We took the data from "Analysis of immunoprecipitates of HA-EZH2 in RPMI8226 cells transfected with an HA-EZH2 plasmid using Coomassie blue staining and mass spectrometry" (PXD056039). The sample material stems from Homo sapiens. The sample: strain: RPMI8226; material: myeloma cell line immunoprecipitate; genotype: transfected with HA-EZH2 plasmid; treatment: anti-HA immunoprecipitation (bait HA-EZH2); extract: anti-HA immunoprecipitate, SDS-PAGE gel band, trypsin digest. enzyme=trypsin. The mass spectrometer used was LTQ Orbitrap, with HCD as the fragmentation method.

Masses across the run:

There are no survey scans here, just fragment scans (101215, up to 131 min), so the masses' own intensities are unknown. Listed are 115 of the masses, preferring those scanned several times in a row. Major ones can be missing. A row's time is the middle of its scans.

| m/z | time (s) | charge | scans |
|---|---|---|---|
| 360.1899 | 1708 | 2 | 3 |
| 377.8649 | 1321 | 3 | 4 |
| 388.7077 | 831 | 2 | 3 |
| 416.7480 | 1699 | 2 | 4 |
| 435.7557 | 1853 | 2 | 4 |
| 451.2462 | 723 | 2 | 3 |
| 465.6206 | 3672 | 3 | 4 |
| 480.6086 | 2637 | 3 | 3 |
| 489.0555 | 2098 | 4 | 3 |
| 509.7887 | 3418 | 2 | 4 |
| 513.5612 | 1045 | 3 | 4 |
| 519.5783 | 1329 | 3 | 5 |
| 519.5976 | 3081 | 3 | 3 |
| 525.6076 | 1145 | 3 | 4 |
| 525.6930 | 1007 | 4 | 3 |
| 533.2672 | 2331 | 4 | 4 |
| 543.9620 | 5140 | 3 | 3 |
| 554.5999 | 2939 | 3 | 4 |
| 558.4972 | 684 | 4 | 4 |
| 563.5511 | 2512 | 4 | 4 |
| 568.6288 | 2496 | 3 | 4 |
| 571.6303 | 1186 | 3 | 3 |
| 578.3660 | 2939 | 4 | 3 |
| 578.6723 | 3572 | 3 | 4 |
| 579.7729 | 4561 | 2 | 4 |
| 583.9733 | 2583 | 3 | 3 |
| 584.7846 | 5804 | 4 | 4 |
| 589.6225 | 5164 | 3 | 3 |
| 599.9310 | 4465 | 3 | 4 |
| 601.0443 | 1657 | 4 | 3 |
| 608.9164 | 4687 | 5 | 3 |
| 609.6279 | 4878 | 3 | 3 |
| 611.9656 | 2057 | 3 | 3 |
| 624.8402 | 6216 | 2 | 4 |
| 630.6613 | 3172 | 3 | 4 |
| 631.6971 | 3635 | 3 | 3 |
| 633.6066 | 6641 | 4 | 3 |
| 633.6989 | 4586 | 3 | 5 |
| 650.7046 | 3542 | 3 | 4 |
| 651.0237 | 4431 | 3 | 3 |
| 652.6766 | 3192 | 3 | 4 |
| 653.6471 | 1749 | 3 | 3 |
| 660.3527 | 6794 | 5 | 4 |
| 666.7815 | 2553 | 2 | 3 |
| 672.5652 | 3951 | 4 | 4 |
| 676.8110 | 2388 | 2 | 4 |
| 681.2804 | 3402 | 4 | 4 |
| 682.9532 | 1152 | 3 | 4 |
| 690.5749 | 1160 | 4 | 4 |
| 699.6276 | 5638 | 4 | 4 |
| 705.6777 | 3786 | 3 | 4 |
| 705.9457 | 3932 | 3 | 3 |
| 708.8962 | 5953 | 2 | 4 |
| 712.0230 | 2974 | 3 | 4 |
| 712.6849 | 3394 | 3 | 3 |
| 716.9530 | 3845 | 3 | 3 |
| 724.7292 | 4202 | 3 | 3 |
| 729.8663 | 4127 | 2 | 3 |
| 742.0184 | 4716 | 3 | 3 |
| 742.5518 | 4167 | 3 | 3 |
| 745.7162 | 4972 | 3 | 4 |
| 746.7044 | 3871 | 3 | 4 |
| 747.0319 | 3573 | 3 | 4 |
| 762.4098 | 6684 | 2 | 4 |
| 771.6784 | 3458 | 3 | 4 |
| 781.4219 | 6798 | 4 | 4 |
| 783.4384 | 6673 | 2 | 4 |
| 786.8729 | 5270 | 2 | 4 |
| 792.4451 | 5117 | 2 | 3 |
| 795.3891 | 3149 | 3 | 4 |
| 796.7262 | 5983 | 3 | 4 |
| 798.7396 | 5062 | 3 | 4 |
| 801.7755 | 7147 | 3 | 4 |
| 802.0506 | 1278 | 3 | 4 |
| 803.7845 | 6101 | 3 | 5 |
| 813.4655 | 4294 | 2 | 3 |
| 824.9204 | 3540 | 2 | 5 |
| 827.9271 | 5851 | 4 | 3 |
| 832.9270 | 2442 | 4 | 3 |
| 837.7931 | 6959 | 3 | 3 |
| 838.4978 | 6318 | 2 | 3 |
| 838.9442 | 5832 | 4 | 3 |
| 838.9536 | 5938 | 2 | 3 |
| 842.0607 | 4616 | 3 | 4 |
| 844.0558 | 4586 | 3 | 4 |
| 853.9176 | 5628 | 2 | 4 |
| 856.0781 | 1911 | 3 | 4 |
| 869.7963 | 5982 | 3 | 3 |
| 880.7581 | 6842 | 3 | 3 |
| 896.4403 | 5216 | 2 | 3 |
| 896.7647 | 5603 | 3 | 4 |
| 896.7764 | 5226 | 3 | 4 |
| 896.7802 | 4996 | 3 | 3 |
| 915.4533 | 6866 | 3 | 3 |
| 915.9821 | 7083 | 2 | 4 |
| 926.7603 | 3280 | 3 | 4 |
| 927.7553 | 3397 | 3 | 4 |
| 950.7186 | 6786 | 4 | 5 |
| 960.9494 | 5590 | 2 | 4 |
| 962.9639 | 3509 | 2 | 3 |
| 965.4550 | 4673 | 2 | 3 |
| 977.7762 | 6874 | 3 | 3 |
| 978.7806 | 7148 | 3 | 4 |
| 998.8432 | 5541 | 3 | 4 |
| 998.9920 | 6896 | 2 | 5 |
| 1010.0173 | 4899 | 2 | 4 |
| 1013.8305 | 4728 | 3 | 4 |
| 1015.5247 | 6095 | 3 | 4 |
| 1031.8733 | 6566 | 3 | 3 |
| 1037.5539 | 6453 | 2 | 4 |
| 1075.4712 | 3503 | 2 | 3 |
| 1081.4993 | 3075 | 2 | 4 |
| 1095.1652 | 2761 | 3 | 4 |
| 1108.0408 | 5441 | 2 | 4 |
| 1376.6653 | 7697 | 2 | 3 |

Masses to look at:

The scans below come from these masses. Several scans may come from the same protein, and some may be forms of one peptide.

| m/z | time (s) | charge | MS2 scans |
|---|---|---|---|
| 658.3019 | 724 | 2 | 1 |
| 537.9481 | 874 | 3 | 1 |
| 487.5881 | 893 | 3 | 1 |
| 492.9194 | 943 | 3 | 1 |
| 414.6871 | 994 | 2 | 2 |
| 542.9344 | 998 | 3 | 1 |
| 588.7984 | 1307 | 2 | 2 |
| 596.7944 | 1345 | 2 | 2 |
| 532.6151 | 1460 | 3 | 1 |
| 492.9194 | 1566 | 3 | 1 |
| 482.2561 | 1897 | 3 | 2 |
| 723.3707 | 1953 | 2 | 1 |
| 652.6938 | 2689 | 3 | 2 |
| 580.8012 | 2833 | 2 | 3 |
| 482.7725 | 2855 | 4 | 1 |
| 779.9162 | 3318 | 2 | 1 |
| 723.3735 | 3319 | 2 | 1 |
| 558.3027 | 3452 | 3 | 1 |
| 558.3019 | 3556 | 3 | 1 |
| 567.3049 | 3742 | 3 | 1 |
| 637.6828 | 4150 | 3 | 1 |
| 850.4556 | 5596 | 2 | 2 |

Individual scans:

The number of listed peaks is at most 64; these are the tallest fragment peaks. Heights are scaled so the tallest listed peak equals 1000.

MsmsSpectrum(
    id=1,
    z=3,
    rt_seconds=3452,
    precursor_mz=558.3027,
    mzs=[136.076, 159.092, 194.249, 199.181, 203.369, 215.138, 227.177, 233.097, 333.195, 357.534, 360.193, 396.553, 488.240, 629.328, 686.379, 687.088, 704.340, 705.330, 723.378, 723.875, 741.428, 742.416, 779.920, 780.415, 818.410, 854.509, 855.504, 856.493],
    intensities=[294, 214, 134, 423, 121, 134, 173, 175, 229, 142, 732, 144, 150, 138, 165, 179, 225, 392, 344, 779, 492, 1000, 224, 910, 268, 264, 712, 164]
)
Identified fragments: 333.20 [y2 +WK], 705.33 [y5 +N(deam)QE], 818.41 [y6 +L], 723.88 [y11++], 780.42 [y12++ +L], 227.18 [b2 +IL], 742.42 [b6], 855.50 [b7 +I], 199.18 [a2], 159.09 [Imm-W]
Call: ILERTEILN(deam)QEWK (likely, 75%) / ILERTEILNQ(deam)EWK (long shot, 20%)
The peaks do not settle the modification site.
Source protein: Histone-lysine N-methyltransferase EZH2 (EZH2, Q15910)

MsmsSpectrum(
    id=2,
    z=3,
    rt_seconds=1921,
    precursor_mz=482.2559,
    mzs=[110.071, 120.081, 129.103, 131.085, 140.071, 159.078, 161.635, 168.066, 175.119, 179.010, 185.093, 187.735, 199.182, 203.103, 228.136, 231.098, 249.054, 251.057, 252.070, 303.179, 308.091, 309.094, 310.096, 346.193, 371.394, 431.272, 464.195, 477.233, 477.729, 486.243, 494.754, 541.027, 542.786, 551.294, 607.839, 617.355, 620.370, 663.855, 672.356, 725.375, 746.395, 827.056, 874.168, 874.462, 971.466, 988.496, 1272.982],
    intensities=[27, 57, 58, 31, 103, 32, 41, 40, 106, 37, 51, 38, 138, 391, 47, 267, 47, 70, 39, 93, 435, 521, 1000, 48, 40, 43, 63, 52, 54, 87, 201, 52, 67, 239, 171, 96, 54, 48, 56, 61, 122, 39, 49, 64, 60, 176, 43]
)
Identified fragments: 175.12 [y1 +R], 303.18 [y2 +Q], 431.27 [y3 +K], 617.36 [y4 +W], 746.40 [y5 +E], 874.46 [y6 +Q], 988.50 [y7 +N], 494.75 [y7++], 551.29 [y8++ +L], 607.84 [y9++ +I], 672.36 [y10++ +E], 231.10 [b2 +TE], 971.47 [y7-NH3], 486.24 [y7-NH3++], 542.79 [y8-NH3++], 663.86 [y10-NH3++], 203.10 [a2], 228.14 [int LN]
Call: TEILNQEWKQR (near certain, 99%)
Source protein: Histone-lysine N-methyltransferase EZH2 (EZH2, Q15910)

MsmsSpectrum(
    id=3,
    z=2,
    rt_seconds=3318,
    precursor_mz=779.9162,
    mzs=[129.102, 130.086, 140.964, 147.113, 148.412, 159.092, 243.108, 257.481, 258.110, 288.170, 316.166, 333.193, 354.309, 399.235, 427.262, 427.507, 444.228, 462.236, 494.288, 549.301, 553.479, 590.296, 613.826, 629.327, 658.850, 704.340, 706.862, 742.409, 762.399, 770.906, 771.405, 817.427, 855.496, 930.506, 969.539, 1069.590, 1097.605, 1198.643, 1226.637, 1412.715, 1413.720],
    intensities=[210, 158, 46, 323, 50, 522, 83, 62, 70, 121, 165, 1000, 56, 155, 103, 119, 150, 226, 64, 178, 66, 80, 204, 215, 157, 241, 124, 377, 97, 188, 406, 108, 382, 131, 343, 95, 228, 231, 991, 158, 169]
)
Identified fragments: 147.11 [y1 +K], 333.19 [y2 +W], 462.24 [y3 +E], 590.30 [y4 +Q], 704.34 [y5 +N], 817.43 [y6 +L], 930.51 [y7 +I], 658.85 [y10++ +RTE], 399.24 [b3 +LER], 629.33 [b5 +TE], 742.41 [b6 +I], 855.50 [b7 +L], 969.54 [b8 +N], 1097.61 [b9 +Q], 549.30 [b9++], 1226.64 [b10 +E], 613.83 [b10++], 1412.72 [b11 +W], 706.86 [b11++], 129.10 [y1-H2O], 130.09 [y1-NH3], 316.17 [y2-NH3], 444.23 [y3-H2O], 1198.64 [a10], 770.91 [p-H2O++], 771.41 [p-NH3++], 243.11 [int NQ], 258.11 [int QE], 159.09 [Imm-W], 1413.72 [b11 isotope]
Call: LERTEILNQEWK (near certain, 99%)
Source protein: Histone-lysine N-methyltransferase EZH2 (EZH2, Q15910)

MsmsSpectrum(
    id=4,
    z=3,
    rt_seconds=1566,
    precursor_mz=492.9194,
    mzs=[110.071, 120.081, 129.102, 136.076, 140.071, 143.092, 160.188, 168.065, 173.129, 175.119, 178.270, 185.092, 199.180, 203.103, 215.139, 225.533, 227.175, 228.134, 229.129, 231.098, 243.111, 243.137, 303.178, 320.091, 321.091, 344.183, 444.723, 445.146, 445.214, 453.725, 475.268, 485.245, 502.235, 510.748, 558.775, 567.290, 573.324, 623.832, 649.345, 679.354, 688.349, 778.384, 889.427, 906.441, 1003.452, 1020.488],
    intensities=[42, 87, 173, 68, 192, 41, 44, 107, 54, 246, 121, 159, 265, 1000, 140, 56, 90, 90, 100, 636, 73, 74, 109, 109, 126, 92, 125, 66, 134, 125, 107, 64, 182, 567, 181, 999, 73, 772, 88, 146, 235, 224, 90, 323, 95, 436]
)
Relative to scan 2, this peptide measures about 31.99 Da heavier. Recurring here: that scan's b2, y1 and y2. Moved by the same mass, divided by the ion's charge: that scan's y4 to 649.35, y5 to 778.38, y6 to 906.44, y7 to 1020.49, y7++ to 510.75.
Identified fragments: 175.12 [y1 +R], 303.18 [y2 +Q], 649.35 [y4 +W(diox)K], 778.38 [y5 +E], 906.44 [y6 +Q], 453.73 [y6++], 1020.49 [y7 +N], 510.75 [y7++], 567.29 [y8++ +L], 623.83 [y9++ +I], 688.35 [y10++ +E], 231.10 [b2 +TE], 344.18 [b3 +I], 889.43 [y6-NH3], 444.72 [y6-H2O++], 445.21 [y6-NH3++], 1003.45 [y7-NH3], 502.24 [y7-NH3++], 558.78 [y8-NH3++], 679.35 [y10-H2O++], 203.10 [a2], 199.18 [int IL-CO], 227.18 [int IL], 228.13 [int LN], 243.11 [int NQ]
Call: TEILNQEW(diox)KQR (very likely, 90%)
Source protein: Histone-lysine N-methyltransferase EZH2 (EZH2, Q15910)

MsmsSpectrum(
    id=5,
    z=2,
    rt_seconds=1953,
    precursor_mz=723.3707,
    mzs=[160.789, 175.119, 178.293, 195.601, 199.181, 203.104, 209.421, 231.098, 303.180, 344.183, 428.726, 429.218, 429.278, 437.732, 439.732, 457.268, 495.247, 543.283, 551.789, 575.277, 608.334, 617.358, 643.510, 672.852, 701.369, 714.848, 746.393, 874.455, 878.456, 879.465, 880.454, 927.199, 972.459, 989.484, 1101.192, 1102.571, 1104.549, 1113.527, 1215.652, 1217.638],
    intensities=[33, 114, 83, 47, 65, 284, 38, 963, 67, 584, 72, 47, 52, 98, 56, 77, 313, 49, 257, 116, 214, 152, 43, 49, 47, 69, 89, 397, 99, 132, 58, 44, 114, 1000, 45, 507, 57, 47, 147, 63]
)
Relative to scan 2, this peptide measures about 0.98 Da heavier. The peaks in common include scan 2's b2, y1, y2, y4, y5 and y6. Shifted by that mass, divided by the ion's charge: scan 2's y7 to 989.48, y7++ to 495.25, y8++ to 551.79, y9++ to 608.33, y10++ to 672.85.
Identified fragments: 175.12 [y1 +R], 303.18 [y2 +Q], 617.36 [y4 +WK], 746.39 [y5 +E], 874.46 [y6 +Q], 437.73 [y6++], 989.48 [y7 +N(deam)], 495.25 [y7++], 1102.57 [y8 +L], 551.79 [y8++], 1215.65 [y9 +I], 608.33 [y9++], 672.85 [y10++ +E], 231.10 [b2 +TE], 344.18 [b3 +I], 457.27 [b4 +L], 428.73 [y6-H2O++], 429.22 [y6-NH3++], 972.46 [y7-NH3], 203.10 [a2]
Call: TEILN(deam)QEWKQR (near certain, 99%)
Source protein: Histone-lysine N-methyltransferase EZH2 (EZH2, Q15910)

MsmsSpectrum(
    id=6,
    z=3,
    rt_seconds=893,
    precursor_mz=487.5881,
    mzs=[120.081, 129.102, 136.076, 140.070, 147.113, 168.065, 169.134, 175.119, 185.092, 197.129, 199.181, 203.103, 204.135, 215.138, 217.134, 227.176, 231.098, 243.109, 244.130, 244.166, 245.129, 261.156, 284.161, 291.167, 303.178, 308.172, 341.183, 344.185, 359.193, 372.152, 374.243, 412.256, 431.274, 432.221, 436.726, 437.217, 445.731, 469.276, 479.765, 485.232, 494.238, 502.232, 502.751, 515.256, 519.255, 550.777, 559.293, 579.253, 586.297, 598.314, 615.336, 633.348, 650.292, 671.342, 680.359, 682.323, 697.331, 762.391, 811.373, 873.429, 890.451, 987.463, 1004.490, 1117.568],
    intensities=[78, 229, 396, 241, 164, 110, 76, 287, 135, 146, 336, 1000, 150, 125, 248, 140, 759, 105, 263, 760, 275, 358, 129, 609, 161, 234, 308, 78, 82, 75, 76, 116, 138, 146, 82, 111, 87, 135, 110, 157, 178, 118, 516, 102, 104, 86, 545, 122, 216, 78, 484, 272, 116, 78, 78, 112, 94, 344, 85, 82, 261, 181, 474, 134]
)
Against scan 2, the neutral mass is about 16.00 Da heavier. Shared peaks include scan 2's b2, y1, y2 and y3. Shifted by that mass, divided by the ion's charge: scan 2's y4 to 633.35, y5 to 762.39, y6 to 890.45, y7 to 1004.49, y7++ to 502.75.
Identified fragments: 175.12 [y1 +R], 303.18 [y2 +Q], 431.27 [y3 +K], 633.35 [y4 +W(ox)], 762.39 [y5 +E], 890.45 [y6 +Q], 445.73 [y6++], 1004.49 [y7 +N], 502.75 [y7++], 1117.57 [y8 +L], 559.29 [y8++], 680.36 [y10++ +EI], 231.10 [b2 +TE], 344.19 [b3 +I], 615.34 [y4-H2O], 873.43 [y6-NH3], 436.73 [y6-H2O++], 437.22 [y6-NH3++], 987.46 [y7-NH3], 494.24 [y7-NH3++], 550.78 [y8-NH3++], 203.10 [a2], 199.18 [int IL-CO], 227.18 [int IL], 243.11 [int NQ], 372.15 [int NQE], 469.28 [int ILNQ]
Call: TEILNQEW(ox)KQR (very likely, 90%)
Source protein: Histone-lysine N-methyltransferase EZH2 (EZH2, Q15910)

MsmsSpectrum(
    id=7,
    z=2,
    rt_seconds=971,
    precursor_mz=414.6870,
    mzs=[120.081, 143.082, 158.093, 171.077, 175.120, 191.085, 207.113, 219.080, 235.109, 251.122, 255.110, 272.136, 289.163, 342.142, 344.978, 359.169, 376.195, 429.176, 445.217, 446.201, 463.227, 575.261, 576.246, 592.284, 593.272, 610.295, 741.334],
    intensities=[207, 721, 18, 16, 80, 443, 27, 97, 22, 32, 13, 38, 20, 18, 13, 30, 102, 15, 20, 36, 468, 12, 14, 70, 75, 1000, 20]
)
Identified fragments: 175.12 [y1 +R], 289.16 [y2 +N], 376.20 [y3 +S], 463.23 [y4 +S], 610.30 [y5 +F], 741.33 [y6 +M], 219.08 [b2 +SM], 158.09 [y1-NH3], 272.14 [y2-NH3], 359.17 [y3-NH3], 445.22 [y4-H2O], 446.20 [y4-NH3], 592.28 [y5-H2O], 593.27 [y5-NH3], 191.09 [a2], 207.11 [int FS-CO], 235.11 [int FS], 120.08 [Imm-F]
Call: SMFSSNR (near certain, 99%)
Source protein: Histone-lysine N-methyltransferase EZH2 (EZH2, Q15910)

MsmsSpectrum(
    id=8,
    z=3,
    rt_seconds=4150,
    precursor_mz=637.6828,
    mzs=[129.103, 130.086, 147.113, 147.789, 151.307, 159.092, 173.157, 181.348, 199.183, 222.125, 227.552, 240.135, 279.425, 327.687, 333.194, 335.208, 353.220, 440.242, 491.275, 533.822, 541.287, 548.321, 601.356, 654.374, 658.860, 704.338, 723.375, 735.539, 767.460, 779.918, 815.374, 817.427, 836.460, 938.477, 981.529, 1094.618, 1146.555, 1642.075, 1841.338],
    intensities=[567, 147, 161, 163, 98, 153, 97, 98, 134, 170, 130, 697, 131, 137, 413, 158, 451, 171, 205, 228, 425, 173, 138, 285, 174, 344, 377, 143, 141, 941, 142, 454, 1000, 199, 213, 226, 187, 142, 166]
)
Relative to scan 3, the neutral mass is about 352.21 Da heavier. Shared peaks include scan 3's y1, y2, y5, y6 and y10++. Moved by the same mass: that scan's b6 to 1094.62 (b9 here).
Identified fragments: 147.11 [y1 +K], 333.19 [y2 +W], 704.34 [y5 +NQE], 817.43 [y6 +L], 658.86 [y10++], 723.38 [y11++ +E], 779.92 [y12++ +L], 836.46 [y13++ +I], 240.14 [b2 +(pyro)-QK], 353.22 [b3 +I], 491.28 [b8++], 1094.62 [b9 +I], 129.10 [y1-H2O], 130.09 [y1-NH3], 222.13 [b2-H2O], 335.21 [b3-H2O], 159.09 [Imm-W]
Call: (pyro)-QKILERTEILNQEWK (near certain, 99%)
Source protein: Histone-lysine N-methyltransferase EZH2 (EZH2, Q15910)

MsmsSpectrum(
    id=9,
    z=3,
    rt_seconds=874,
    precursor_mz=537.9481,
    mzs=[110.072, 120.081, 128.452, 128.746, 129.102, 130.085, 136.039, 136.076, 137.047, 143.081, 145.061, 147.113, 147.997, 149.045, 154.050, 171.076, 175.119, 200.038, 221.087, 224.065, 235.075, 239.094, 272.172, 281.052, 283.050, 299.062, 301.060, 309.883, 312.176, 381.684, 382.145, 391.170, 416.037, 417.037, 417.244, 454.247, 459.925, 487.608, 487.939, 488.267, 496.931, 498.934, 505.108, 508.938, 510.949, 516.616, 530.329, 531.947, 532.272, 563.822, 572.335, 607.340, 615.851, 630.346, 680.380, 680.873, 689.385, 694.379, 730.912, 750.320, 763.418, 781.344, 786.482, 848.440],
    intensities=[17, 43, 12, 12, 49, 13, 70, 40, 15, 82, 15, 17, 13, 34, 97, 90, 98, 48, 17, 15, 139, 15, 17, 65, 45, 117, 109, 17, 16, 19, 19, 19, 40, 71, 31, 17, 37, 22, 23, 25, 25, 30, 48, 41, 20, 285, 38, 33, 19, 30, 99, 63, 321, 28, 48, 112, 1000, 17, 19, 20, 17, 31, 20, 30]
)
Identified fragments: 175.12 [y1 +R], 417.24 [y3 +LE], 530.33 [y4 +I], 786.48 [y6 +QK], 572.34 [y9++ +SNR], 615.85 [y10++ +S], 689.39 [y11++ +F], 459.93 [y11+++], 508.94 [y12+++ +M(ox)], 235.08 [b2 +SM(ox)], 382.15 [b3 +F], 563.82 [y9-NH3++], 607.34 [y10-NH3++], 680.38 [y11-H2O++], 680.87 [y11-NH3++], 171.08 [b2-CH4SO], 516.62 [p-CH4SO+++], 531.95 [p-H2O+++], 532.27 [p-NH3+++], 120.08 [Imm-F]
Call: SM(ox)FSSNRQKILER (near certain, 99%)
Source protein: Histone-lysine N-methyltransferase EZH2 (EZH2, Q15910)

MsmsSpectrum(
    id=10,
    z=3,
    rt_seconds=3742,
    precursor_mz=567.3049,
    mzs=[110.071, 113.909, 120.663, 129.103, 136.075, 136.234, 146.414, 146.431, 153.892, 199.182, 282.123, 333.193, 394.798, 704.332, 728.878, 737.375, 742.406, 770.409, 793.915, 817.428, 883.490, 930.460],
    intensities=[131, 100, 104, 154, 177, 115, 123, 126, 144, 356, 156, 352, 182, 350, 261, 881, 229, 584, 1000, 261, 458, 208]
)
Against scan 3, this peptide measures about 141.08 Da heavier. Shared peaks include that scan's y2, y5 and y6. Shifted by that mass: scan 3's b5 to 770.41 (b6 here), b6 to 883.49 (b7 here).
Identified fragments: 333.19 [y2 +WK], 704.33 [y5 +NQE], 817.43 [y6 +L], 737.38 [y11++], 793.92 [y12++ +L], 770.41 [b6], 883.49 [b7 +I], 129.10 [y1-H2O], 199.18 [a2]
Call: ILERT(fo)EILNQEWK (very likely, 85%)
Source protein: Histone-lysine N-methyltransferase EZH2 (EZH2, Q15910)

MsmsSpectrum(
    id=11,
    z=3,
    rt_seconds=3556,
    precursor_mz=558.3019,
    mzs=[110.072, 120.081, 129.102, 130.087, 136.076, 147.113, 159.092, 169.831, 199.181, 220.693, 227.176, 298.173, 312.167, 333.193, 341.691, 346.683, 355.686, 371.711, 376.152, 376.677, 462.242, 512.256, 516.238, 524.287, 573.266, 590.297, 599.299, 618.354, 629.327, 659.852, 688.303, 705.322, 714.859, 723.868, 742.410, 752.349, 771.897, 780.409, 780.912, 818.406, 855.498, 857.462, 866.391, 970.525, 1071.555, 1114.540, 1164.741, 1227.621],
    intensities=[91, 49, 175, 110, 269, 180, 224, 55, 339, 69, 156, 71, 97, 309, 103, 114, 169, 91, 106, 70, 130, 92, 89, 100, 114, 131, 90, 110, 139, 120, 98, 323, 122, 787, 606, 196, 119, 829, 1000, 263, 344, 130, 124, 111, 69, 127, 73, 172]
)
Against scan 10, this peptide measures about 27.01 Da lighter. The peaks in common include scan 10's y2. Shifted by that mass, divided by the ion's charge: that scan's y11++ to 723.87, y12++ to 780.41.
Identified fragments: 147.11 [y1 +K], 333.19 [y2 +W], 462.24 [y3 +E], 590.30 [y4 +Q], 705.32 [y5 +N(deam)], 818.41 [y6 +L], 723.87 [y11++], 780.41 [y12++ +L], 227.18 [b2 +IL], 742.41 [b6], 371.71 [b6++], 855.50 [b7 +I], 129.10 [y1-H2O], 130.09 [y1-NH3], 573.27 [y4-NH3], 688.30 [y5-NH3], 714.86 [y11-H2O++], 771.90 [y12-NH3++], 199.18 [a2], 159.09 [Imm-W], 780.91 [y12++ isotope]
Call: ILERTEILN(deam)QEWK (near certain, 98%)
Source protein: Histone-lysine N-methyltransferase EZH2 (EZH2, Q15910)

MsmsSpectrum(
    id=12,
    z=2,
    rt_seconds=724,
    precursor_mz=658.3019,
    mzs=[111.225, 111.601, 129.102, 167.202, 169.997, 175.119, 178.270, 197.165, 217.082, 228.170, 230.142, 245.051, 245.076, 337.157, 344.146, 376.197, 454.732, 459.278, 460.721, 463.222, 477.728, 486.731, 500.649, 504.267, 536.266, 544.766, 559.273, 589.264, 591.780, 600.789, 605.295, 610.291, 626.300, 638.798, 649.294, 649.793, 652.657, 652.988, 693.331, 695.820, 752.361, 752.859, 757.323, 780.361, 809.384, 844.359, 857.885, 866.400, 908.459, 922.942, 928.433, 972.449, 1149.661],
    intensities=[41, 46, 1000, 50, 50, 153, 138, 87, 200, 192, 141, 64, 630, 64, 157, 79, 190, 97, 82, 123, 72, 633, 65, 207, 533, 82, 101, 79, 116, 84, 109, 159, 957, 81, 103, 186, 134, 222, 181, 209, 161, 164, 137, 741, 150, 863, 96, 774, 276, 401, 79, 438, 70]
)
Against scan 7, this peptide measures about 487.23 Da heavier. Recurring here: that scan's y1, y3, y4 and y5.
Identified fragments: 175.12 [y1 +R], 376.20 [y3 +SN], 463.22 [y4 +S], 610.29 [y5 +F], 757.32 [y6 +M(ox)], 844.36 [y7 +S], 972.45 [y8 +K], 486.73 [y8++], 536.27 [y9++ +V], 600.79 [y10++ +E], 245.08 [b2 +DE], 344.15 [b3 +V], 559.27 [b5 +KS], 693.33 [y6-CH4SO], 780.36 [y7-CH4SO], 908.46 [y8-CH4SO], 454.73 [y8-CH4SO++], 477.73 [y8-H2O++], 504.27 [y9-CH4SO++], 591.78 [y10-H2O++], 217.08 [a2], 626.30 [p-CH4SO++], 649.29 [p-H2O++], 649.79 [p-NH3++]
Call: DEVKSM(ox)FSSNR (near certain, 99%)
Source protein: Histone-lysine N-methyltransferase EZH2 (EZH2, Q15910)

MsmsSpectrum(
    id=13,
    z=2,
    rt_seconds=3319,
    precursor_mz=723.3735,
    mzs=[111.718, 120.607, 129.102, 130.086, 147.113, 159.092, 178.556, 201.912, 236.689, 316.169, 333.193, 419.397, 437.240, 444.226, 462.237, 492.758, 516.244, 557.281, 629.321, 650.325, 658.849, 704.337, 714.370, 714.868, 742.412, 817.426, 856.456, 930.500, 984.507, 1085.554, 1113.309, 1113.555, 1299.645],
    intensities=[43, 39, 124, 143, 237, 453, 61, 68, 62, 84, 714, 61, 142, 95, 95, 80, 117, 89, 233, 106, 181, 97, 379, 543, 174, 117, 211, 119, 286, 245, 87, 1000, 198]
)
Against scan 3, this peptide measures about 113.09 Da lighter. The peaks in common include scan 3's y1, y2, y3, y5, y6, y7 and y10++. Moved by the same mass: that scan's b5 to 516.24 (b4 here), b6 to 629.32 (b5 here), b7 to 742.41 (b6 here), b8 to 856.46 (b7 here), b9 to 984.51 (b8 here).
Identified fragments: 147.11 [y1 +K], 333.19 [y2 +W], 462.24 [y3 +E], 704.34 [y5 +NQ], 817.43 [y6 +L], 930.50 [y7 +I], 658.85 [y10++ +RTE], 516.24 [b4], 629.32 [b5 +I], 742.41 [b6 +L], 856.46 [b7 +N], 984.51 [b8 +Q], 492.76 [b8++], 1113.56 [b9 +E], 557.28 [b9++], 1299.65 [b10 +W], 650.33 [b10++], 129.10 [y1-H2O], 130.09 [y1-NH3], 316.17 [y2-NH3], 444.23 [y3-H2O], 1085.55 [a9], 714.37 [p-H2O++], 714.87 [p-NH3++], 159.09 [Imm-W]
Call: ERTEILNQEWK (near certain, 99%)
Source protein: Histone-lysine N-methyltransferase EZH2 (EZH2, Q15910)

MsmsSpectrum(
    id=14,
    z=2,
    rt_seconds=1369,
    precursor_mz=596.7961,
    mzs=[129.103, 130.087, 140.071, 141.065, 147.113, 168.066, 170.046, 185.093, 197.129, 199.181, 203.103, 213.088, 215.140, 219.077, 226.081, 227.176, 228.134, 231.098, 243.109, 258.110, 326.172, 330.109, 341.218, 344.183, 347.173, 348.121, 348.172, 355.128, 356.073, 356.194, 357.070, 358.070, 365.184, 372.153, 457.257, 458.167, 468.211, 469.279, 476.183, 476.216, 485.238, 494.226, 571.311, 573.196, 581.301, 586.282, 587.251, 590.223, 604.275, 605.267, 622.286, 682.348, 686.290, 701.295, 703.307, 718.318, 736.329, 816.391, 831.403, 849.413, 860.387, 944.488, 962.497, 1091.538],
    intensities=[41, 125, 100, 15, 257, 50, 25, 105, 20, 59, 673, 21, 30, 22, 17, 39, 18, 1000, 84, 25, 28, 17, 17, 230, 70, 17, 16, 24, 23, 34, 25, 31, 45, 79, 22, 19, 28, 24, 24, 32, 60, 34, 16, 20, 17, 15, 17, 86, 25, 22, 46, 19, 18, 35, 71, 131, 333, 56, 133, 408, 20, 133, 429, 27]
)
Against scan 4, the neutral mass is about 284.16 Da lighter. Recurring here: that scan's b2 and b3. Shifted by that mass: that scan's y4 to 365.18 (y2 here), y5 to 494.23 (y3 here), y6 to 622.29 (y4 here), y7 to 736.33 (y5 here).
Identified fragments: 147.11 [y1 +K], 365.18 [y2 +W(diox)], 494.23 [y3 +E], 622.29 [y4 +Q], 736.33 [y5 +N], 849.41 [y6 +L], 962.50 [y7 +I], 1091.54 [y8 +E], 231.10 [b2 +TE], 344.18 [b3 +I], 571.31 [b5 +LN], 129.10 [y1-H2O], 130.09 [y1-NH3], 347.17 [y2-H2O], 476.22 [y3-H2O], 604.28 [y4-H2O], 718.32 [y5-H2O], 831.40 [y6-H2O], 944.49 [y7-H2O], 213.09 [b2-H2O], 326.17 [b3-H2O], 682.35 [b6-NH3], 203.10 [a2], 199.18 [int IL-CO], 227.18 [int IL], 228.13 [int LN], 243.11 [int NQ], 258.11 [int QE], 330.11 [int EW(diox)-H2O], 341.22 [int ILN], 348.12 [int EW(diox)], 356.19 [int LNQ], 372.15 [int NQE], 469.28 [int ILNQ], 485.24 [int LNQE], 590.22 [int NQEW(diox)]
Call: TEILNQEW(diox)K (very likely, 90%)
Source protein: Histone-lysine N-methyltransferase EZH2 (EZH2, Q15910)

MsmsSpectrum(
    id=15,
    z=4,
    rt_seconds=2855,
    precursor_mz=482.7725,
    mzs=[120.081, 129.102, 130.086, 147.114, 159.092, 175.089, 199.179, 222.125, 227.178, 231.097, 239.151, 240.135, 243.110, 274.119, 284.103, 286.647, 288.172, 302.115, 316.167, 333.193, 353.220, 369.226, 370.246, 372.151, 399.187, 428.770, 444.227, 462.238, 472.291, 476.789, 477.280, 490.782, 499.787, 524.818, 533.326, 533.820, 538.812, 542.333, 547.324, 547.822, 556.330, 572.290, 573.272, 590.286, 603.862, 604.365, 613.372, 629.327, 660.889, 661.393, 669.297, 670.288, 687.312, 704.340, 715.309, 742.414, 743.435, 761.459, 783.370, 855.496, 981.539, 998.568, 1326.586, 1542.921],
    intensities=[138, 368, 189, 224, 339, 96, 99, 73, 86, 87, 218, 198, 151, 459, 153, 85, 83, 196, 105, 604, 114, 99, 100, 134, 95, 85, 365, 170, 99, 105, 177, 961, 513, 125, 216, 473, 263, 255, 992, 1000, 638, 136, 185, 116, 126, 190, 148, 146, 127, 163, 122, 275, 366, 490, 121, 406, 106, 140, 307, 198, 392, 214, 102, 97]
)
Relative to scan 8, the neutral mass is about 17.03 Da heavier. Shared peaks include that scan's y1, y2 and y5. Moved by the same mass, divided by the ion's charge: scan 8's b3 to 370.25, b8++ to 499.79.
Identified fragments: 147.11 [y1 +K], 333.19 [y2 +W], 462.24 [y3 +E], 704.34 [y5 +NQ], 370.25 [b3 +QKI], 998.57 [b8], 499.79 [b8++], 556.33 [b9++ +I], 129.10 [y1-H2O], 130.09 [y1-NH3], 316.17 [y2-NH3], 444.23 [y3-H2O], 572.29 [y4-H2O], 573.27 [y4-NH3], 286.65 [y4-H2O++], 687.31 [y5-NH3], 239.15 [b2-H2O], 240.14 [b2-NH3], 120.08 [b2-H2O++], 353.22 [b3-NH3], 981.54 [b8-NH3], 490.78 [b8-H2O++], 547.32 [b9-H2O++], 547.82 [b9-NH3++], 603.86 [b10-H2O++], 604.37 [b10-NH3++], 660.89 [b11-H2O++], 199.18 [int IL-CO], 227.18 [int IL], 231.10 [int TE], 243.11 [int NQ], 372.15 [int NQE], 159.09 [Imm-W], 661.39 [b11-H2O++ isotope]
Call: QKILERTEILNQEWK (near certain, 99%)
Source protein: Histone-lysine N-methyltransferase EZH2 (EZH2, Q15910)

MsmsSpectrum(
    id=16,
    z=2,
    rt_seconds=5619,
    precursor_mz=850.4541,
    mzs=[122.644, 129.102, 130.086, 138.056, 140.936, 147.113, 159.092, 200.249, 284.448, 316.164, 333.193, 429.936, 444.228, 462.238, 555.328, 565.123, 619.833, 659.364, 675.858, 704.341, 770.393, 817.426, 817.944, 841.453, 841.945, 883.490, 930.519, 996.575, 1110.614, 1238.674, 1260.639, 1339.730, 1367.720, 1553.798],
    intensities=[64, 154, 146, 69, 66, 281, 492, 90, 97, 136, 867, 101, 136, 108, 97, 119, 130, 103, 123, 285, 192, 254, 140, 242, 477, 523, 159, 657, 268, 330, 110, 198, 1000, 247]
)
Same neutral mass as scan 10, in a different charge state, but 31 min later. A modification may sit on another residue here, which would move the fragments between the two sites. Shared peaks include that scan's b6, b7, y2, y5 and y6.
Identified fragments: 147.11 [y1 +K], 333.19 [y2 +W], 462.24 [y3 +E], 704.34 [y5 +NQ], 817.43 [y6 +L], 930.52 [y7 +I], 770.39 [b6], 883.49 [b7 +I], 996.58 [b8 +L], 1110.61 [b9 +N], 1238.67 [b10 +Q], 619.83 [b10++], 1367.72 [b11 +E], 1553.80 [b12 +W], 129.10 [y1-H2O], 130.09 [y1-NH3], 316.16 [y2-NH3], 444.23 [y3-H2O], 675.86 [b11-NH3++], 1339.73 [a11], 841.45 [p-H2O++], 841.95 [p-NH3++], 159.09 [Imm-W]
Call: (fo)-ILERTEILNQEWK (likely, 75%) / ILERT(fo)EILNQEWK (long shot, 10%)
The peaks do not settle the modification site.
Source protein: Histone-lysine N-methyltransferase EZH2 (EZH2, Q15910)

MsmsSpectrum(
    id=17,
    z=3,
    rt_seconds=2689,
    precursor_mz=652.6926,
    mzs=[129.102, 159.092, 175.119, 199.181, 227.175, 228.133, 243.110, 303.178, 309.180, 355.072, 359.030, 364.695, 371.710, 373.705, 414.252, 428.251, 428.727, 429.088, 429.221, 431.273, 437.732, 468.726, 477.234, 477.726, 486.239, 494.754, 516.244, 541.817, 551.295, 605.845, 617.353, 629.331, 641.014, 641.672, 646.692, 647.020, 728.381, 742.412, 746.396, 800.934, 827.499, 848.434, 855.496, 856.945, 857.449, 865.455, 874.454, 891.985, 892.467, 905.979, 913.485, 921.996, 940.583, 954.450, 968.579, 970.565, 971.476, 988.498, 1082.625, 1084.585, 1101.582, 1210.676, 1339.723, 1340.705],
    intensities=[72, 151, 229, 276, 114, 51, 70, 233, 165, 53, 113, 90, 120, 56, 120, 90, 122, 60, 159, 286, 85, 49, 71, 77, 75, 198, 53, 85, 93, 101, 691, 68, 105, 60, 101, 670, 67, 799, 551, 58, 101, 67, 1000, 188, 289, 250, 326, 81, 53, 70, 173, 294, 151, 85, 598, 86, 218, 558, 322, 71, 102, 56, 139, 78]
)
Compared with scan 2, this peptide measures about 511.31 Da heavier. Recurring here: scan 2's y2, y3, y4, y5, y6, y7, y7++ and y8++. Shifted by that mass: scan 2's b2 to 742.41 (b6 here).
Identified fragments: 175.12 [y1 +R], 303.18 [y2 +Q], 431.27 [y3 +K], 617.35 [y4 +W], 309.18 [y4++], 746.40 [y5 +E], 373.71 [y5++], 874.45 [y6 +Q], 437.73 [y6++], 988.50 [y7 +N], 494.75 [y7++], 1101.58 [y8 +L], 551.30 [y8++], 800.93 [y12++], 865.46 [y13++ +E], 922.00 [y14++ +L], 227.18 [b2 +IL], 742.41 [b6], 371.71 [b6++], 855.50 [b7 +I], 428.25 [b7++], 968.58 [b8 +L], 1082.63 [b9 +N], 541.82 [b9++], 1210.68 [b10 +Q], 605.85 [b10++], 1339.72 [b11 +E], 414.25 [y3-NH3], 728.38 [y5-H2O], 364.70 [y5-H2O++], 428.73 [y6-H2O++], 429.22 [y6-NH3++], 971.48 [y7-NH3], 486.24 [y7-NH3++], 856.95 [y13-NH3++], 913.49 [y14-NH3++], 199.18 [a2], 827.50 [a7], 940.58 [a8], 646.69 [p-H2O+++], 647.02 [p-NH3+++], 228.13 [int LN], 243.11 [int NQ], 516.24 [int ERTE], 159.09 [Imm-W], 857.45 [y13-NH3++ isotope]
Call: ILERTEILNQEWKQR (near certain, 99%)
Source protein: Histone-lysine N-methyltransferase EZH2 (EZH2, Q15910)

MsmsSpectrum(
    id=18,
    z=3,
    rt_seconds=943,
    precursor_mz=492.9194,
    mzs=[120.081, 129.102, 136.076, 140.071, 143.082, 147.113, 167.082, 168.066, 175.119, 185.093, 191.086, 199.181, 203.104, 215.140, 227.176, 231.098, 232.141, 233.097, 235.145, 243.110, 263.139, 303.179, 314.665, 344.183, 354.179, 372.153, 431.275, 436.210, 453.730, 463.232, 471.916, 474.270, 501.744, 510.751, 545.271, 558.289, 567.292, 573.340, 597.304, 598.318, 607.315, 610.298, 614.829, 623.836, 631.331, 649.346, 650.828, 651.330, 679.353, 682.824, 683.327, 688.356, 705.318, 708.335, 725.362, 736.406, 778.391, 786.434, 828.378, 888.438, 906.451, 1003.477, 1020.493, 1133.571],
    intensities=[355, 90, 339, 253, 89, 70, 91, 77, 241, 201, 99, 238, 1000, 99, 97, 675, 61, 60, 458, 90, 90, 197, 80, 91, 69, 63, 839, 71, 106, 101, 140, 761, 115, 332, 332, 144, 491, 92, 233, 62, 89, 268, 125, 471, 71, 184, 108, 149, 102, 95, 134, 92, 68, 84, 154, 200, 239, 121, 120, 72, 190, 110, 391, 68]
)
The same precursor as scan 4, but 10 min earlier. The peaks in common include scan 4's y5, y6, y6++, y7, y7++, y8++, y9++ and y10++.
Identified fragments: 175.12 [y1 +R], 303.18 [y2 +Q], 431.28 [y3 +K], 649.35 [y4 +W(diox)], 778.39 [y5 +E], 906.45 [y6 +Q], 453.73 [y6++], 1020.49 [y7 +N], 510.75 [y7++], 1133.57 [y8 +L], 567.29 [y8++], 623.84 [y9++ +I], 688.36 [y10++ +E], 231.10 [b2 +TE], 344.18 [b3 +I], 631.33 [y4-H2O], 888.44 [y6-H2O], 1003.48 [y7-NH3], 501.74 [y7-H2O++], 558.29 [y8-H2O++], 614.83 [y9-H2O++], 679.35 [y10-H2O++], 203.10 [a2], 199.18 [int IL-CO], 227.18 [int IL], 243.11 [int NQ], 372.15 [int NQE]
Call: TEILNQEW(diox)KQR (very likely, 90%)
Source protein: Histone-lysine N-methyltransferase EZH2 (EZH2, Q15910)

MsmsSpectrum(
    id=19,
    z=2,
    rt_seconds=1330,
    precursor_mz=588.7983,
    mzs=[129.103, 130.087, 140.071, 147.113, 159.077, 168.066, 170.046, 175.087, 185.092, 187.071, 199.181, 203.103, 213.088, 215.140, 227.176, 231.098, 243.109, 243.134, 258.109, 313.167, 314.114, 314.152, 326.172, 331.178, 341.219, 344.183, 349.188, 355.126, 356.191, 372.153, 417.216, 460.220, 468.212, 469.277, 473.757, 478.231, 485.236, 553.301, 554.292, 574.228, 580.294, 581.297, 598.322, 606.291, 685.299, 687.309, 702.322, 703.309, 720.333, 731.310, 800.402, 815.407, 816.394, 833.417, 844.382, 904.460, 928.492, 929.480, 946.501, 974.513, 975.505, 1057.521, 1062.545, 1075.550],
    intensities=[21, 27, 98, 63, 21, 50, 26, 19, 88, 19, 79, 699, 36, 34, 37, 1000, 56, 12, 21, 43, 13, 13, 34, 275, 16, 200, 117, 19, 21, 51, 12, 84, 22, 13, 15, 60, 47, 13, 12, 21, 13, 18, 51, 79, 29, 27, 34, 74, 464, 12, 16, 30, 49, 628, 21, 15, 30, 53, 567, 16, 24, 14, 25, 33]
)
Relative to scan 6, this peptide measures about 284.16 Da lighter. Shared peaks include that scan's b2 and b3. Shifted by that mass: that scan's y3 to 147.11 (y1 here), y4 to 349.19 (y2 here), y5 to 478.23 (y3 here), y6 to 606.29 (y4 here), y7 to 720.33 (y5 here).
Identified fragments: 147.11 [y1 +K], 349.19 [y2 +W(ox)], 478.23 [y3 +E], 606.29 [y4 +Q], 720.33 [y5 +N], 833.42 [y6 +L], 417.22 [y6++], 946.50 [y7 +I], 473.76 [y7++], 1075.55 [y8 +E], 231.10 [b2 +TE], 344.18 [b3 +I], 129.10 [y1-H2O], 130.09 [y1-NH3], 331.18 [y2-H2O], 460.22 [y3-H2O], 702.32 [y5-H2O], 703.31 [y5-NH3], 815.41 [y6-H2O], 816.39 [y6-NH3], 928.49 [y7-H2O], 929.48 [y7-NH3], 213.09 [b2-H2O], 326.17 [b3-H2O], 553.30 [b5-H2O], 203.10 [a2], 199.18 [int IL-CO], 215.14 [int EI-CO], 227.18 [int IL], 243.11 [int NQ], 243.13 [int EI], 258.11 [int QE], 341.22 [int ILN], 356.19 [int LNQ], 372.15 [int NQE], 469.28 [int ILNQ], 485.24 [int LNQE], 574.23 [int NQEW(ox)]
Call: TEILNQEW(ox)K (very likely, 90%)
Source protein: Histone-lysine N-methyltransferase EZH2 (EZH2, Q15910)

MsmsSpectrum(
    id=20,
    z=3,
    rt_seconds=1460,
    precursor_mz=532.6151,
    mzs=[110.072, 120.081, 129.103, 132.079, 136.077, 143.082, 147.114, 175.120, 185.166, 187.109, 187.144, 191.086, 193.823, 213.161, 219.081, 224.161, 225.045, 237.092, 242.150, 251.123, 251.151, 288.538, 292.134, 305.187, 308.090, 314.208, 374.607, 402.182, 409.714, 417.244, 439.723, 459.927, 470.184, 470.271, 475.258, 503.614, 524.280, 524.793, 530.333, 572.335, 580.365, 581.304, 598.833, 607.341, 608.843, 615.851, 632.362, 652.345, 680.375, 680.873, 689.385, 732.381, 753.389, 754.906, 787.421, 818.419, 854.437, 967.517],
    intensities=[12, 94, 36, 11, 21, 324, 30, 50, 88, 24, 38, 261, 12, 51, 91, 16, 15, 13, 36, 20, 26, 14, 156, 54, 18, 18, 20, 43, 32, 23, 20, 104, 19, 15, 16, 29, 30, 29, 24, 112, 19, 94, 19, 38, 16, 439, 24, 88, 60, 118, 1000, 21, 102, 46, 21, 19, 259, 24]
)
Compared with scan 9, this peptide measures about 16.00 Da lighter. Recurring here: that scan's y1, y3, y4, y9++, y10++, y11++ and y11+++. Shifted by that mass: that scan's b2 to 219.08.
Identified fragments: 175.12 [y1 +R], 417.24 [y3 +LE], 530.33 [y4 +I], 572.34 [y9++], 615.85 [y10++ +S], 689.39 [y11++ +F], 459.93 [y11+++], 754.91 [y12++ +M], 219.08 [b2 +SM], 607.34 [y10-NH3++], 680.38 [y11-H2O++], 680.87 [y11-NH3++], 581.30 [b10-H2O++], 191.09 [a2], 120.08 [Imm-F]
Call: SMFSSNRQKILER (near certain, 99%)
Source protein: Histone-lysine N-methyltransferase EZH2 (EZH2, Q15910)

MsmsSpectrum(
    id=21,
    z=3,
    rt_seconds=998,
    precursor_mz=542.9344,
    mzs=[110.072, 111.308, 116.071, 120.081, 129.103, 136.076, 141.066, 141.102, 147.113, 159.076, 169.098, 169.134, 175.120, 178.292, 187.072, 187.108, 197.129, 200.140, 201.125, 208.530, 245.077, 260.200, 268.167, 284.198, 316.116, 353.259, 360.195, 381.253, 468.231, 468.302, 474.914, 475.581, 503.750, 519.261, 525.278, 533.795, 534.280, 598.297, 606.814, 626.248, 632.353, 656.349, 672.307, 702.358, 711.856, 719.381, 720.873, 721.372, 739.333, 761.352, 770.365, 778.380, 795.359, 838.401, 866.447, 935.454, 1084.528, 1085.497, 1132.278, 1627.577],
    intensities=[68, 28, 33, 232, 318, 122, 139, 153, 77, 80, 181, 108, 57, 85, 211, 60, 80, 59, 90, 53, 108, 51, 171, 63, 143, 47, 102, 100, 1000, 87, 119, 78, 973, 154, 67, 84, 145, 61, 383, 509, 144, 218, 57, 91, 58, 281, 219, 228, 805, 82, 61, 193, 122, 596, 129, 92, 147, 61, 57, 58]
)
Identified fragments: 147.11 [y1 +K], 632.35 [y5], 719.38 [y6 +S], 360.20 [y6++], 866.45 [y7 +F], 1084.53 [y9 +SM], 606.81 [y10++ +K], 656.35 [y11++ +V], 720.87 [y12++ +E], 778.38 [y13++ +D], 519.26 [y13+++], 187.07 [b2 +AD], 316.12 [b3 +E], 761.35 [b7], 129.10 [y1-H2O], 702.36 [y6-NH3], 598.30 [y10-NH3++], 711.86 [y12-H2O++], 159.08 [a2], 120.08 [Imm-F], 721.37 [y12++ isotope]
Call: ADEVKSMFSSNRQK (near certain, 99%)
Source protein: Histone-lysine N-methyltransferase EZH2 (EZH2, Q15910)

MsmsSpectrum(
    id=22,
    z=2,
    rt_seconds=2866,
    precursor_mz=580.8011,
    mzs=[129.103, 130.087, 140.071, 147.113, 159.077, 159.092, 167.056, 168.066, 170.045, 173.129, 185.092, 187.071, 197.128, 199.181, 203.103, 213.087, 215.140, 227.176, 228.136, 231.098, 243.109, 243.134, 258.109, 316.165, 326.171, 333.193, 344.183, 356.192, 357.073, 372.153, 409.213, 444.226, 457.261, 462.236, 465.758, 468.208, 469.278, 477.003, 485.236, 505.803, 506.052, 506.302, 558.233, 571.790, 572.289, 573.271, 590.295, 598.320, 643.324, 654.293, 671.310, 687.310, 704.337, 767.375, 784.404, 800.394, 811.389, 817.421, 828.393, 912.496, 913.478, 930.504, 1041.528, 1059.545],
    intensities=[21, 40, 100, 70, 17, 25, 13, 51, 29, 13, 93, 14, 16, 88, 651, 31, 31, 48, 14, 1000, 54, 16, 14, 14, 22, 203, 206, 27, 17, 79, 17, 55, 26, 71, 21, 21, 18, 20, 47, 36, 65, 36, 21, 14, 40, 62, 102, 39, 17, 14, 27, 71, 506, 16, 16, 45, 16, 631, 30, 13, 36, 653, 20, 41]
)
Compared with scan 19, the neutral mass is about 15.99 Da lighter. Shared peaks include scan 19's b2, b3 and y1. Moved by the same mass: scan 19's y2 to 333.19, y3 to 462.24, y4 to 590.30, y5 to 704.34, y6 to 817.42.
Identified fragments: 147.11 [y1 +K], 333.19 [y2 +W], 462.24 [y3 +E], 590.30 [y4 +Q], 704.34 [y5 +N], 817.42 [y6 +L], 409.21 [y6++], 930.50 [y7 +I], 465.76 [y7++], 1059.55 [y8 +E], 231.10 [b2 +TE], 344.18 [b3 +I], 457.26 [b4 +L], 129.10 [y1-H2O], 130.09 [y1-NH3], 316.17 [y2-NH3], 444.23 [y3-H2O], 573.27 [y4-NH3], 687.31 [y5-NH3], 800.39 [y6-NH3], 912.50 [y7-H2O], 913.48 [y7-NH3], 1041.53 [y8-H2O], 213.09 [b2-H2O], 326.17 [b3-H2O], 811.39 [b7-NH3], 203.10 [a2], 571.79 [p-H2O++], 572.29 [p-NH3++], 199.18 [int IL-CO], 215.14 [int EI-CO], 227.18 [int IL], 228.14 [int LN], 243.11 [int NQ], 243.13 [int EI], 258.11 [int QE], 356.19 [int LNQ], 372.15 [int NQE], 469.28 [int ILNQ], 485.24 [int LNQE], 558.23 [int NQEW], 159.09 [Imm-W]
Call: TEILNQEWK (near certain, 99%)
Source protein: Histone-lysine N-methyltransferase EZH2 (EZH2, Q15910)

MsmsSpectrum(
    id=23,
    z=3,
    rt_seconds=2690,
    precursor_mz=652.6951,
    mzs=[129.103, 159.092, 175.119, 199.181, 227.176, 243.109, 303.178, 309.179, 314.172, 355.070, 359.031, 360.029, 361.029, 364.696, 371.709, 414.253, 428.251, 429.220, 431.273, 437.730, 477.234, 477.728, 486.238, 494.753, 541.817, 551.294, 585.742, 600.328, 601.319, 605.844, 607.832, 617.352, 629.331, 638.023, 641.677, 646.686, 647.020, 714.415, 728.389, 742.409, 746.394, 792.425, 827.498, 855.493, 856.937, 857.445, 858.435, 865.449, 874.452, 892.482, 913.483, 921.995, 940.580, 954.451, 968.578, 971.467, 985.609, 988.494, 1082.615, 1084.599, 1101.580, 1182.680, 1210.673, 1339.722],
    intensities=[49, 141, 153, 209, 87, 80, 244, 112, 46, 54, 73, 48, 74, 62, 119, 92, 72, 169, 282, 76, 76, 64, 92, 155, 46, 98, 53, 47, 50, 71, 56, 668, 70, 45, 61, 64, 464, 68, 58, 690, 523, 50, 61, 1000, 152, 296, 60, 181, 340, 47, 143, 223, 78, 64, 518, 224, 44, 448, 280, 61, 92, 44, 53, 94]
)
Same precursor as scan 17 and at about the same time. Recurring here: that scan's y6, y6++, y7, y7++, y8, y8++, y13++ and y14++.
Identified fragments: 175.12 [y1 +R], 303.18 [y2 +Q], 431.27 [y3 +K], 617.35 [y4 +W], 309.18 [y4++], 746.39 [y5 +E], 874.45 [y6 +Q], 437.73 [y6++], 988.49 [y7 +N], 494.75 [y7++], 1101.58 [y8 +L], 551.29 [y8++], 607.83 [y9++ +I], 865.45 [y13++], 922.00 [y14++ +L], 227.18 [b2 +IL], 742.41 [b6], 371.71 [b6++], 855.49 [b7 +I], 428.25 [b7++], 968.58 [b8 +L], 1082.62 [b9 +N], 541.82 [b9++], 1210.67 [b10 +Q], 605.84 [b10++], 1339.72 [b11 +E], 600.33 [y4-NH3], 728.39 [y5-H2O], 364.70 [y5-H2O++], 429.22 [y6-NH3++], 971.47 [y7-NH3], 486.24 [y7-NH3++], 792.43 [y12-NH3++], 856.94 [y13-NH3++], 913.48 [y14-NH3++], 199.18 [a2], 714.42 [a6], 827.50 [a7], 940.58 [a8], 1182.68 [a10], 646.69 [p-H2O+++], 647.02 [p-NH3+++], 243.11 [int NQ], 159.09 [Imm-W], 857.45 [y13-NH3++ isotope]
Call: ILERTEILNQEWKQR (near certain, 99%)
Source protein: Histone-lysine N-methyltransferase EZH2 (EZH2, Q15910)

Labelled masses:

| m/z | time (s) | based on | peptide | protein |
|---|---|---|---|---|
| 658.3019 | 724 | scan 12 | DEVKSM(ox)FSSNR | EZH2 |
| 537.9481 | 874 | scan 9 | SM(ox)FSSNRQKILER | EZH2 |
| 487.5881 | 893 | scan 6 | TEILNQEW(ox)KQR | EZH2 |
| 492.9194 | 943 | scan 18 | TEILNQEW(diox)KQR | EZH2 |
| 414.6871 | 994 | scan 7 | SMFSSNR | EZH2 |
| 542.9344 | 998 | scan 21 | ADEVKSMFSSNRQK | EZH2 |
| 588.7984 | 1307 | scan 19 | TEILNQEW(ox)K | EZH2 |
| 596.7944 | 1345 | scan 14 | TEILNQEW(diox)K | EZH2 |
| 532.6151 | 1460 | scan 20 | SMFSSNRQKILER | EZH2 |
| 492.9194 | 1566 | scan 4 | TEILNQEW(diox)KQR | EZH2 |
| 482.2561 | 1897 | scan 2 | TEILNQEWKQR | EZH2 |
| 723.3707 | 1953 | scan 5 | TEILN(deam)QEWKQR | EZH2 |
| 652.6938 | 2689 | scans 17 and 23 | ILERTEILNQEWKQR | EZH2 |
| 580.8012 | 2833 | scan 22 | TEILNQEWK | EZH2 |
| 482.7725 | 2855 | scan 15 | QKILERTEILNQEWK | EZH2 |
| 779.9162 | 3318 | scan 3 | LERTEILNQEWK | EZH2 |
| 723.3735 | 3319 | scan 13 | ERTEILNQEWK | EZH2 |
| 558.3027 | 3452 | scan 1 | ILERTEILN(deam)QEWK (site uncertain) | EZH2 |
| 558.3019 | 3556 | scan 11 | ILERTEILN(deam)QEWK | EZH2 |
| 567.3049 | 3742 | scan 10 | ILERT(fo)EILNQEWK | EZH2 |
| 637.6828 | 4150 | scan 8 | (pyro)-QKILERTEILNQEWK | EZH2 |
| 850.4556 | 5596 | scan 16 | (fo)-ILERTEILNQEWK (site uncertain) | EZH2 |

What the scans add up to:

- Scans 1, 2, 3, 4, 5, 6, 7, 8, 9, 10, 11, 12, 13, 14, 15, 16, 17, 18, 19, 20, 21, 22 and 23: 11 peptides of Histone-lysine N-methyltransferase EZH2 (EZH2, Q15910). These scans cover residues 35-63 of its 746 residues.